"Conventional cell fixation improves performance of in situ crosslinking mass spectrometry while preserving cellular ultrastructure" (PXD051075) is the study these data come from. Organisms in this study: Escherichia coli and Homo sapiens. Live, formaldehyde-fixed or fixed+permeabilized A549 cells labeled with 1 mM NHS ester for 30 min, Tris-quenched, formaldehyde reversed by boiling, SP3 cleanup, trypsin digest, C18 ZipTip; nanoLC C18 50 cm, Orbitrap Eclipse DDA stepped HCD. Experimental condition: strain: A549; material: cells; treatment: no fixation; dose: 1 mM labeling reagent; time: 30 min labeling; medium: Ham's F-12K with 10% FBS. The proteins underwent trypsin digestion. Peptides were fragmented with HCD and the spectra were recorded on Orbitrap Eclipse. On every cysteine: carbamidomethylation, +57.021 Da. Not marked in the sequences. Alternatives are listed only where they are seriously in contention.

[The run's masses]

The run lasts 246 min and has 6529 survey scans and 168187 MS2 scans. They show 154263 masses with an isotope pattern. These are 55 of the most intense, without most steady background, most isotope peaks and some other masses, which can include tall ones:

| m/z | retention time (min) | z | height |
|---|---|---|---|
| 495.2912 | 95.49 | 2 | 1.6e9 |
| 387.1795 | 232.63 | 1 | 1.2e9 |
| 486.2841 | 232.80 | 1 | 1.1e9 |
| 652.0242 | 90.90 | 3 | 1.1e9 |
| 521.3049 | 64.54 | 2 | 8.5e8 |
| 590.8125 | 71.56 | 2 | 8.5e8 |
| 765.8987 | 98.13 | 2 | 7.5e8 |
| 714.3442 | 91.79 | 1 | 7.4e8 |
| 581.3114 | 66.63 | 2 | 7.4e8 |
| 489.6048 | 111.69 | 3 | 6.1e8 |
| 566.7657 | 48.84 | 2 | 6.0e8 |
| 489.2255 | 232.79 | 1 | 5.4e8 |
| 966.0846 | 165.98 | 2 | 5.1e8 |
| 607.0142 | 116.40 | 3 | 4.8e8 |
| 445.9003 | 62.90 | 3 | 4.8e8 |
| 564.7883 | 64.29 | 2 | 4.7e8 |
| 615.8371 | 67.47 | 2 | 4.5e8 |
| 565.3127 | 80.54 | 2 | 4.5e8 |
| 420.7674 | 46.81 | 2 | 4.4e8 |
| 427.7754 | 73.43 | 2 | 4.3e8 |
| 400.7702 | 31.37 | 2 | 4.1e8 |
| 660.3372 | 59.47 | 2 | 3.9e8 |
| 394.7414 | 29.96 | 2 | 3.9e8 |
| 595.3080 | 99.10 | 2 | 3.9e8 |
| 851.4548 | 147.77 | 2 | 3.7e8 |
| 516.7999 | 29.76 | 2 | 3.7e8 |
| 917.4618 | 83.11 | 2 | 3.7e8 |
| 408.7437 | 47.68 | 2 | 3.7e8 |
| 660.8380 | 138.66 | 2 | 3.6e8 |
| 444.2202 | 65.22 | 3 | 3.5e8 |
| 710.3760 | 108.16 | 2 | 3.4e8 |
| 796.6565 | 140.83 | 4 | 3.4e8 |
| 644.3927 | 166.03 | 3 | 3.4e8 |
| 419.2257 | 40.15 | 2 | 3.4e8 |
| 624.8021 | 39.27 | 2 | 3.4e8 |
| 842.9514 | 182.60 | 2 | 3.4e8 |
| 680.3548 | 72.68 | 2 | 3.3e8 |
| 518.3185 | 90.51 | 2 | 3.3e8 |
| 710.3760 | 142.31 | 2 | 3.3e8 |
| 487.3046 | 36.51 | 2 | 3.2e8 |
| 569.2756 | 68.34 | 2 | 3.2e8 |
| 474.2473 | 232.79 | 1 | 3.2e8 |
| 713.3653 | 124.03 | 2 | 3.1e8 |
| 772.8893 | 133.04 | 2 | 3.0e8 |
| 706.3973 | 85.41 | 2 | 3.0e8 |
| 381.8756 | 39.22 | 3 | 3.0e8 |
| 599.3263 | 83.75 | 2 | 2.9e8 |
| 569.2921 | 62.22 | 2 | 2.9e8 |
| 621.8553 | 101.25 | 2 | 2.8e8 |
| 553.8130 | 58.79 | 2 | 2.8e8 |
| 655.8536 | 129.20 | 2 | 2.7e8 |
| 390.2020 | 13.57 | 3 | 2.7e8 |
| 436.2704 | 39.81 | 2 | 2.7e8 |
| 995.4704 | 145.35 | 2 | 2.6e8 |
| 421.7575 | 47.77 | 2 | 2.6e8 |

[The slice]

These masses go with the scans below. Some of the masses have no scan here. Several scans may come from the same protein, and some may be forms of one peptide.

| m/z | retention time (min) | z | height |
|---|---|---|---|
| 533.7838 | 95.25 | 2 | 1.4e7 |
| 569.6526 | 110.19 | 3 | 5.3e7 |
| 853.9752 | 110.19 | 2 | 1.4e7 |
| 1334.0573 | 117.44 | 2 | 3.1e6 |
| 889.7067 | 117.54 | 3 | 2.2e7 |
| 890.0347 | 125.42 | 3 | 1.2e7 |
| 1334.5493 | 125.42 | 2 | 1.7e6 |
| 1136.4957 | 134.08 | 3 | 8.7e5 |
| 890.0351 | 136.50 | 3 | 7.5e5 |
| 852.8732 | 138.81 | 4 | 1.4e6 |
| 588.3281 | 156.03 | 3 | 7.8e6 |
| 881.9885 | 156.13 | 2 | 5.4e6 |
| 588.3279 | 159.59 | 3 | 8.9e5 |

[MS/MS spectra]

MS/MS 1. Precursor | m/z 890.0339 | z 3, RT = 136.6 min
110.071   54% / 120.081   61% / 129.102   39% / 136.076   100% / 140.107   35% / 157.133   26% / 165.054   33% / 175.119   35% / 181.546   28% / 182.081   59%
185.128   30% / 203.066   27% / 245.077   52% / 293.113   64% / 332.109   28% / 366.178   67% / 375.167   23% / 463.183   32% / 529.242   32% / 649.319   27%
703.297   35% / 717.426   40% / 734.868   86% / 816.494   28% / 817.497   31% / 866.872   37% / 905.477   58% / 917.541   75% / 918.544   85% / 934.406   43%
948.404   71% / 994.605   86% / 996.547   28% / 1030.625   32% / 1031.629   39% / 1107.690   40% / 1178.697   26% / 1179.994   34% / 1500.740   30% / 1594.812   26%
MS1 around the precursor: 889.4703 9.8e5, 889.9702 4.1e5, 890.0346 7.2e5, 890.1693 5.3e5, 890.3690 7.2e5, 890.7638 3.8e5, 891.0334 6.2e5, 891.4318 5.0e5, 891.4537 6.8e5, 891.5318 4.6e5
Peak identities: 182.08 is y1; 366.18 is b3; 529.24 is b4; 866.87 is b15 2+; 948.40 is b16 2+; 293.11 is y2-H2O; 332.11 is internal-SDE; 375.17 is internal-PNY; 463.18 is internal-PYSD; 110.07 is Imm-H; 120.08 is Imm-F; 136.08 is Imm-Y
Peptide: N(deam)LHYFNSDSFASHPNYPYSDEY, 0.55

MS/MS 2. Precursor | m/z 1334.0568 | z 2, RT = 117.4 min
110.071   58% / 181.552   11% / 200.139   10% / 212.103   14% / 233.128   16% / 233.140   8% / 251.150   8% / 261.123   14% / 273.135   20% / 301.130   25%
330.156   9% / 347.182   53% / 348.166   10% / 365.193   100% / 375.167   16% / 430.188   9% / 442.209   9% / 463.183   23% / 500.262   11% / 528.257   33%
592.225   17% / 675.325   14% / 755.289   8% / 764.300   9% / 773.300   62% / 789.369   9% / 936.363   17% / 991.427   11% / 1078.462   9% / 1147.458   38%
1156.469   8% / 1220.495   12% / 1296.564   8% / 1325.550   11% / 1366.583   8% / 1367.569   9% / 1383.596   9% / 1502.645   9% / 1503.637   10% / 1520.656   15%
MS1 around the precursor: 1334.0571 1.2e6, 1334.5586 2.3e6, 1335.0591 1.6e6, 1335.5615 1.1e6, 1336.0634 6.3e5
Peak identities: 773.30 is y6; 936.36 is y7; 1147.46 is y9; 1220.50 is y20 2+; 365.19 is b3; 528.26 is b4; 675.33 is b5; 789.37 is b6; 991.43 is b8; 1078.46 is b9; 1296.56 is b11; 1383.60 is b12; 1520.66 is b13; 755.29 is y6-H2O; 347.18 is b3-H2O; 348.17 is b3-NH3; 1366.58 is b12-NH3; 1502.65 is b13-H2O; 1503.64 is b13-NH3; 200.14 is a2; 500.26 is a4; 1325.55 is prec-NH3 2+; 212.10 is internal-PN; 233.13 is internal-YP-CO; 251.15 is internal-LH; 261.12 is internal-YP; 273.14 is internal-HY-CO; 301.13 is internal-HY; 375.17 is internal-PNY; 463.18 is internal-PYSD; 592.23 is internal-PYSDE; 110.07 is Imm-H
Peptide: NLHYFNSDSFASHPNYPYSDEY, 0.99

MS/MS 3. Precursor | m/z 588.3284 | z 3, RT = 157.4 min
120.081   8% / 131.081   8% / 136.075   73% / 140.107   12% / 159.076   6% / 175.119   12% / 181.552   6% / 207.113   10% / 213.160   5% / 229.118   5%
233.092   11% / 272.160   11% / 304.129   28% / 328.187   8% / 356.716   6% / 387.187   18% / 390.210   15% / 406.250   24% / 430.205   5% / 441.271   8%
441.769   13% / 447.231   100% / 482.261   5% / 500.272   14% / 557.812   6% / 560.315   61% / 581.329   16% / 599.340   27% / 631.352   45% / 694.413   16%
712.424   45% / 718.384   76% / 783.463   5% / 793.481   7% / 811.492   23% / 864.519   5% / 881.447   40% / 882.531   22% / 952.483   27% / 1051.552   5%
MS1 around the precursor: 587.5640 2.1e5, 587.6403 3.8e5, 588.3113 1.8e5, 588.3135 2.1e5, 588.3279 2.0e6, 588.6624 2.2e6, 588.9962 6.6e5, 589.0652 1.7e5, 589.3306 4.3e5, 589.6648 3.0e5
Peak identities: 175.12 is y1; 390.21 is y3; 447.23 is y4; 560.32 is y5; 631.35 is y6; 718.38 is y7; 881.45 is y8; 952.48 is y9; 1051.55 is y10; 272.16 is b2; 387.19 is b3; 500.27 is b4; 599.34 is b5; 712.42 is b6; 356.72 is b6 2+; 811.49 is b7; 406.25 is b7 2+; 882.53 is b8; 441.77 is b8 2+; 430.21 is y4-NH3; 482.26 is b4-H2O; 581.33 is b5-H2O; 694.41 is b6-H2O; 793.48 is b7-H2O; 864.52 is b8-H2O; 557.81 is b10-H2O 2+; 131.08 is internal-SA-CO; 159.08 is internal-SA; 213.16 is internal-IV; 229.12 is internal-DI; 328.19 is internal-DIV; 441.27 is internal-DIVL; 136.08 is Imm-Y
Peptide: SK(prop)DIVLVAYSALGSQR, 0.80

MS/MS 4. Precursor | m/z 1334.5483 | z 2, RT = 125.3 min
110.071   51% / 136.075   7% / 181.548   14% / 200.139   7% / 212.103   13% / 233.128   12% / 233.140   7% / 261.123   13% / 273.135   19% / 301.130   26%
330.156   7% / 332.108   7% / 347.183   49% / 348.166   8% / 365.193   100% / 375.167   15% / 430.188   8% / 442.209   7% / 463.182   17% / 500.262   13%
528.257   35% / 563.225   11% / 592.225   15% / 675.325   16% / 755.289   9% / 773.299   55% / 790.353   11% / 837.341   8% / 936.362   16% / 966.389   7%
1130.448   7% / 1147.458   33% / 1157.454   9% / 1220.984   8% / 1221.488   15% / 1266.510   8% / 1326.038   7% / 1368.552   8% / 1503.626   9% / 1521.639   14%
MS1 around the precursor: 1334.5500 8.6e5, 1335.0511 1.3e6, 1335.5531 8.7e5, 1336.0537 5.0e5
Compared with scan 2, the neutral mass is about 0.98 Da heavier. Shared peaks include scan 2's b3, b4, b5, y6, y7 and y9. Shifted by that mass, divided by the ion's charge: that scan's b6 to 790.35, b13 to 1521.64, y20 2+ to 1220.98.
Peak identities: 773.30 is y6; 936.36 is y7; 1147.46 is y9; 1220.98 is y20 2+; 365.19 is b3; 528.26 is b4; 675.33 is b5; 790.35 is b6; 1521.64 is b13; 755.29 is y6-H2O; 1266.51 is y10-H2O; 347.18 is b3-H2O; 348.17 is b3-NH3; 1503.63 is b13-H2O; 200.14 is a2; 500.26 is a4; 1326.04 is prec-NH3 2+; 212.10 is internal-PN; 233.13 is internal-YP-CO; 261.12 is internal-YP; 273.14 is internal-HY-CO; 301.13 is internal-HY; 332.11 is internal-SDE; 375.17 is internal-PNY; 463.18 is internal-PYSD; 563.23 is internal-HYFN(deam); 592.23 is internal-PYSDE; 110.07 is Imm-H; 136.08 is Imm-Y; 1221.49 is y20 2+ isotope
Peptide: NLHYFN(deam)SDSFASHPNYPYSDEY, 0.90

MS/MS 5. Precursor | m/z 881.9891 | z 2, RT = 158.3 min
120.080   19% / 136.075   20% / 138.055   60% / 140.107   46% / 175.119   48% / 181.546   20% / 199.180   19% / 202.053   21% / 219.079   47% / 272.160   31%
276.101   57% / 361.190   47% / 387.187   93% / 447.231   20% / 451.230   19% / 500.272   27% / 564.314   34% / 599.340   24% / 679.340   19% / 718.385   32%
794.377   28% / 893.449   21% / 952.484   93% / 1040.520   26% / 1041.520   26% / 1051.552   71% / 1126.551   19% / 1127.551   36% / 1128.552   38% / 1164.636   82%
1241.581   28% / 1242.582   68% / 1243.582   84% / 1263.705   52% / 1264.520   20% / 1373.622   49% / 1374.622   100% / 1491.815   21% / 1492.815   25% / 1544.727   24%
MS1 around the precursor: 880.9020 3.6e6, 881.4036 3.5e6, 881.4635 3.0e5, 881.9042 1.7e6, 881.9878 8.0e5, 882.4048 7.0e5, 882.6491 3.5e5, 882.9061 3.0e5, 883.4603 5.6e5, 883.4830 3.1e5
Peak identities: 175.12 is y1; 447.23 is y4; 718.39 is y7; 952.48 is y9; 1051.55 is y10; 1164.64 is y11; 1263.71 is y12; 1491.82 is y14; 272.16 is b2; 387.19 is b3; 500.27 is b4; 599.34 is b5; 136.08 is Imm-Y; 1492.82 is y14 isotope
Peptide: SK(prop)DIVLVAYSALGSQR, 0.90

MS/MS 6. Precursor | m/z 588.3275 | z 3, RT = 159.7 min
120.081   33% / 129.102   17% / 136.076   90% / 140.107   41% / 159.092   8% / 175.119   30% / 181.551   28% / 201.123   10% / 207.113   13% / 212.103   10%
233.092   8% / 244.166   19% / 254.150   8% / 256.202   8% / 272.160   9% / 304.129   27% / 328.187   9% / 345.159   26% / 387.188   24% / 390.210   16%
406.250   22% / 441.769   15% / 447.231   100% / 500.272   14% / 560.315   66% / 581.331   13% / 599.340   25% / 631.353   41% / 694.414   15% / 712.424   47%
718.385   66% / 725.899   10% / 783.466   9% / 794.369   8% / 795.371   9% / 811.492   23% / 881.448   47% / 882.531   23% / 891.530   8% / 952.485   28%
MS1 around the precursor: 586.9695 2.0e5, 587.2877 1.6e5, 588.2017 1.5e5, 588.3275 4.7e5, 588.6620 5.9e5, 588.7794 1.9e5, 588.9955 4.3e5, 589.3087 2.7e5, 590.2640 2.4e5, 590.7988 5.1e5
Same neutral mass as scan 5, in a different charge state. Shared peaks include scan 5's b2, b3, b4, b5, y1, y4, y7 and y9.
Peak identities: 175.12 is y1; 390.21 is y3; 447.23 is y4; 560.32 is y5; 631.35 is y6; 718.39 is y7; 881.45 is y8; 952.49 is y9; 272.16 is b2; 387.19 is b3; 500.27 is b4; 599.34 is b5; 712.42 is b6; 811.49 is b7; 406.25 is b7 2+; 882.53 is b8; 441.77 is b8 2+; 254.15 is b2-H2O; 581.33 is b5-H2O; 694.41 is b6-H2O; 244.17 is a2; 328.19 is internal-DIV; 136.08 is Imm-Y
Peptide: SK(prop)DIVLVAYSALGSQR, 0.80

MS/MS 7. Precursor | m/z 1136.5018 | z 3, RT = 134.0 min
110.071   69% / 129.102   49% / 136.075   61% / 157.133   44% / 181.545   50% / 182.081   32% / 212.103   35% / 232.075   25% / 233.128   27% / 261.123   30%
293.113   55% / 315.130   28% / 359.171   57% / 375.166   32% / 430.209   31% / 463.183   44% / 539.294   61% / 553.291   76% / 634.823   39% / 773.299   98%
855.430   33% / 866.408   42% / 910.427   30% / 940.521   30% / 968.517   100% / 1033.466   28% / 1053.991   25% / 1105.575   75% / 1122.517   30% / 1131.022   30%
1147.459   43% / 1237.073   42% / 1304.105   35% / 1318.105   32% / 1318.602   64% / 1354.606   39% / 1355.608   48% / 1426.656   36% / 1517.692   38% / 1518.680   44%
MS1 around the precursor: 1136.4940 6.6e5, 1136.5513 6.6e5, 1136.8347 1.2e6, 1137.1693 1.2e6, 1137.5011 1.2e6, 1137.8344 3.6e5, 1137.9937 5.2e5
Against scan 2, the neutral mass is about 740.38 Da heavier. The peaks in common include that scan's y6 and y9. Moved by the same mass: that scan's b3 to 1105.58 (b10 here).
Peak identities: 182.08 is y1; 773.30 is y6; 1147.46 is y9; 855.43 is b8; 968.52 is b9; 1105.58 is b10; 553.29 is b10 2+; 634.82 is b11 2+; 866.41 is b15 2+; 1131.02 is b20 2+; 1318.11 is b23 2+; 293.11 is y2-H2O; 1122.52 is b20-NH3 2+; 157.13 is a2; 940.52 is a9; 212.10 is internal-PN; 233.13 is internal-YP-CO; 261.12 is internal-YP; 375.17 is internal-PNY; 463.18 is internal-PYSD; 110.07 is Imm-H; 136.08 is Imm-Y; 1318.60 is b23 2+ isotope
Peptide: AIDGLDRNLHYFNSDSFASHPNYPYSDEY, 0.90

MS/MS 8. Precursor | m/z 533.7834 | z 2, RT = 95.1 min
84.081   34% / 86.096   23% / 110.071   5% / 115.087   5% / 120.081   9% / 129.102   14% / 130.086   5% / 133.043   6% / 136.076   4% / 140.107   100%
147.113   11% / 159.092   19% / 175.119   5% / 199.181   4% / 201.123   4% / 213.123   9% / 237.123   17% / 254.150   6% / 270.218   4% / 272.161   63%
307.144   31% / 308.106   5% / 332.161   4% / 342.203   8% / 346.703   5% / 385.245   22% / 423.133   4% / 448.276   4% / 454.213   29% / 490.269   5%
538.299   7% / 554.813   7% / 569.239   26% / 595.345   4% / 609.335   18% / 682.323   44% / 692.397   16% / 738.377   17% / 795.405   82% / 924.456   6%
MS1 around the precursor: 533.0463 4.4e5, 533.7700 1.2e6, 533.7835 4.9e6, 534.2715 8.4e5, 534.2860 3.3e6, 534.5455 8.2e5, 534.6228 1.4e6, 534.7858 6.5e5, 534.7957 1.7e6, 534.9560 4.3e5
Peak identities: 147.11 is y1; 307.14 is y2; 454.21 is y3; 569.24 is y4; 682.32 is y5; 795.41 is y6; 490.27 is y7 2+; 272.16 is b2; 385.25 is b3; 129.10 is y1-H2O; 130.09 is y1-NH3; 254.15 is b2-H2O; 595.35 is b5-H2O; 308.11 is internal-FC; 342.20 is internal-LLD; 423.13 is internal-DFC; 84.08 is Imm-K-NH3; 86.10 is Imm-L/I; 120.08 is Imm-F; 133.04 is Imm-C(cam)
Peptide: SK(prop)LLDFCK, 0.90

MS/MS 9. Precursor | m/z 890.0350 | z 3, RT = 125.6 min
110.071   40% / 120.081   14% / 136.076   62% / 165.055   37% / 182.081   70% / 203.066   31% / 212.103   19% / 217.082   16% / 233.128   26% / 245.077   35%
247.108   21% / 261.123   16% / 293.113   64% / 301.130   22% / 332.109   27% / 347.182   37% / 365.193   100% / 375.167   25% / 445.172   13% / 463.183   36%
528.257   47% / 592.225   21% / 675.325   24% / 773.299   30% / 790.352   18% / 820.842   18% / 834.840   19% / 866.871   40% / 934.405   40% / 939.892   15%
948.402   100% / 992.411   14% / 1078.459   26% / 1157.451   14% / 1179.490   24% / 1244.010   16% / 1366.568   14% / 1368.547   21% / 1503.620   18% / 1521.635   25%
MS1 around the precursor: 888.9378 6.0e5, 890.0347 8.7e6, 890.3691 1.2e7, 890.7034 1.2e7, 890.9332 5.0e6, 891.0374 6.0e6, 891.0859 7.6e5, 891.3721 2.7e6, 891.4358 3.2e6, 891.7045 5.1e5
Same neutral mass as scan 4, at another charge and at about the same time. The peaks in common include that scan's b3, b4, b5, b6, b13 and y6.
Peak identities: 182.08 is y1; 773.30 is y6; 365.19 is b3; 528.26 is b4; 675.33 is b5; 790.35 is b6; 992.41 is b8; 1521.64 is b13; 866.87 is b15 2+; 948.40 is b16 2+; 1078.46 is b18 2+; 1179.49 is b20 2+; 1244.01 is b21 2+; 293.11 is y2-H2O; 347.18 is b3-H2O; 1366.57 is b12-H2O; 1503.62 is b13-H2O; 203.07 is internal-N(deam)S; 212.10 is internal-PN; 217.08 is internal-DE-CO; 233.13 is internal-YP-CO; 245.08 is internal-DE; 261.12 is internal-YP; 301.13 is internal-HY; 332.11 is internal-SDE; 375.17 is internal-PNY; 463.18 is internal-PYSD; 592.23 is internal-PYSDE; 110.07 is Imm-H; 120.08 is Imm-F; 136.08 is Imm-Y
Peptide: NLHYFN(deam)SDSFASHPNYPYSDEY, 0.98

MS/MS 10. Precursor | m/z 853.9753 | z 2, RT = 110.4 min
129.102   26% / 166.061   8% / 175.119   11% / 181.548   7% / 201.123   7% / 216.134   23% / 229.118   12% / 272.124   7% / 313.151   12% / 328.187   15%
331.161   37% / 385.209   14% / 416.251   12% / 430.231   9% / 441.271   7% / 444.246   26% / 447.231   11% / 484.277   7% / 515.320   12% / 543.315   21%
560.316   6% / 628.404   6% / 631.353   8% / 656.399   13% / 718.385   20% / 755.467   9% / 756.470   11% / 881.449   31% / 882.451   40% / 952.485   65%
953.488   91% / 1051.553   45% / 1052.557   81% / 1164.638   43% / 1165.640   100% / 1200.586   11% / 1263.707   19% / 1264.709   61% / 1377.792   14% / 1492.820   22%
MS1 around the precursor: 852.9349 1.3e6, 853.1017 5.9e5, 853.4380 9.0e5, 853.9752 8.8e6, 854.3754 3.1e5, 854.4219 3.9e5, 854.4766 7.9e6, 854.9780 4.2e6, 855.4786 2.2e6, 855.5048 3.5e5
Compared with scan 5, this peptide measures about 56.03 Da lighter. The peaks in common include that scan's y1, y4, y7, y9, y10, y11 and y12. Moved by the same mass: scan 5's b2 to 216.13, b3 to 331.16, b4 to 444.25, b5 to 543.32.
Peak identities: 175.12 is y1; 447.23 is y4; 560.32 is y5; 631.35 is y6; 718.39 is y7; 881.45 is y8; 952.49 is y9; 1051.55 is y10; 1164.64 is y11; 1263.71 is y12; 216.13 is b2; 331.16 is b3; 444.25 is b4; 543.32 is b5; 656.40 is b6; 755.47 is b7; 313.15 is b3-H2O; 416.25 is a4; 515.32 is a5; 628.40 is a6; 201.12 is internal-DI-CO; 229.12 is internal-DI; 328.19 is internal-DIV; 441.27 is internal-DIVL
Peptide: SKDIVLVAYSALGSQR, 0.99

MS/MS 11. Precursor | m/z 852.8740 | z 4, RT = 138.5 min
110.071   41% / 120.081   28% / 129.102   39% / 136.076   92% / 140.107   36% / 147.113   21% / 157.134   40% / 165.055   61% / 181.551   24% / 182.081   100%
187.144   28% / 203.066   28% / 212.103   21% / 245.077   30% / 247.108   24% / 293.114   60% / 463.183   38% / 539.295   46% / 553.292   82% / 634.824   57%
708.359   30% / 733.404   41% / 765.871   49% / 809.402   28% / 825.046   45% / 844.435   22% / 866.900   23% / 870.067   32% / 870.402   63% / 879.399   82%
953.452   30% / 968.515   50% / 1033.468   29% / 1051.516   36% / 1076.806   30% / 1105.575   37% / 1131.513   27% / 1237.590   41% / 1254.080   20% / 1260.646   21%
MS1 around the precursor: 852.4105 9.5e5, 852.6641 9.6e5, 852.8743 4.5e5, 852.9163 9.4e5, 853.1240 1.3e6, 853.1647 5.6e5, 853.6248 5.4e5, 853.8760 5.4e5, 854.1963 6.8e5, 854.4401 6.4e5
Relative to scan 7, this peptide measures about 0.98 Da heavier. Recurring here: scan 7's b9, b10, b10 2+, b11 2+ and y1. Shifted by that mass, divided by the ion's charge: scan 7's b15 2+ to 866.90, b20 2+ to 1131.51.
Peak identities: 182.08 is y1; 968.52 is b9; 1105.58 is b10; 553.29 is b10 2+; 634.82 is b11 2+; 708.36 is b12 2+; 765.87 is b13 2+; 866.90 is b15 2+; 1131.51 is b20 2+; 825.05 is b22 3+; 879.40 is b23 3+; 1033.47 is b27 3+; 293.11 is y2-H2O; 157.13 is a2; 203.07 is internal-N(deam)S; 212.10 is internal-PN; 245.08 is internal-DE; 463.18 is internal-PYSD; 110.07 is Imm-H; 120.08 is Imm-F; 136.08 is Imm-Y
Peptide: AIDGLDRNLHYFN(deam)SDSFASHPNYPYSDEY, 0.90

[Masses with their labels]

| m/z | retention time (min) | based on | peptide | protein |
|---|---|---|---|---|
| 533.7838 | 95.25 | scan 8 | SK(prop)LLDFCK | AKR1C3 (or a close relative) |
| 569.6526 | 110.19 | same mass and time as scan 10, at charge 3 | SKDIVLVAYSALGSQR | AKR1C3 (or a close relative) |
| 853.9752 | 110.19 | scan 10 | SKDIVLVAYSALGSQR | AKR1C3 (or a close relative) |
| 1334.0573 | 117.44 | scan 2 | NLHYFNSDSFASHPNYPYSDEY | AKR1C3 |
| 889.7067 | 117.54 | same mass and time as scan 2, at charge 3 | NLHYFNSDSFASHPNYPYSDEY | AKR1C3 |
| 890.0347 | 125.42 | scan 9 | NLHYFN(deam)SDSFASHPNYPYSDEY | AKR1C3 |
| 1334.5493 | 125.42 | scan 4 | NLHYFN(deam)SDSFASHPNYPYSDEY | AKR1C3 |
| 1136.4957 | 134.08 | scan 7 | AIDGLDRNLHYFNSDSFASHPNYPYSDEY | AKR1C3 |
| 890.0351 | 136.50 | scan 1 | N(deam)LHYFNSDSFASHPNYPYSDEY (uncertain) | AKR1C3, if the peptide is right |
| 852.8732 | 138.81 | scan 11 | AIDGLDRNLHYFN(deam)SDSFASHPNYPYSDEY | AKR1C3 |
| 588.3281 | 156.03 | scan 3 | SK(prop)DIVLVAYSALGSQR (uncertain) | AKR1C3 (or a close relative), if the peptide is right |
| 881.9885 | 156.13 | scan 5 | SK(prop)DIVLVAYSALGSQR | AKR1C3 (or a close relative) |
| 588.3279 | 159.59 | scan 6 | SK(prop)DIVLVAYSALGSQR (uncertain) | AKR1C3 (or a close relative), if the peptide is right |

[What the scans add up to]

- Scans 2, 4, 5, 7, 8, 9, 10 and 11: 4 peptides of Aldo-keto reductase family 1 member C3 (AKR1C3, P42330). These scans cover residues 200-223 and 295-323 of its 323 residues. 2 of the peptides could also come from a close relative. Scans 1, 3 and 6 may belong here too.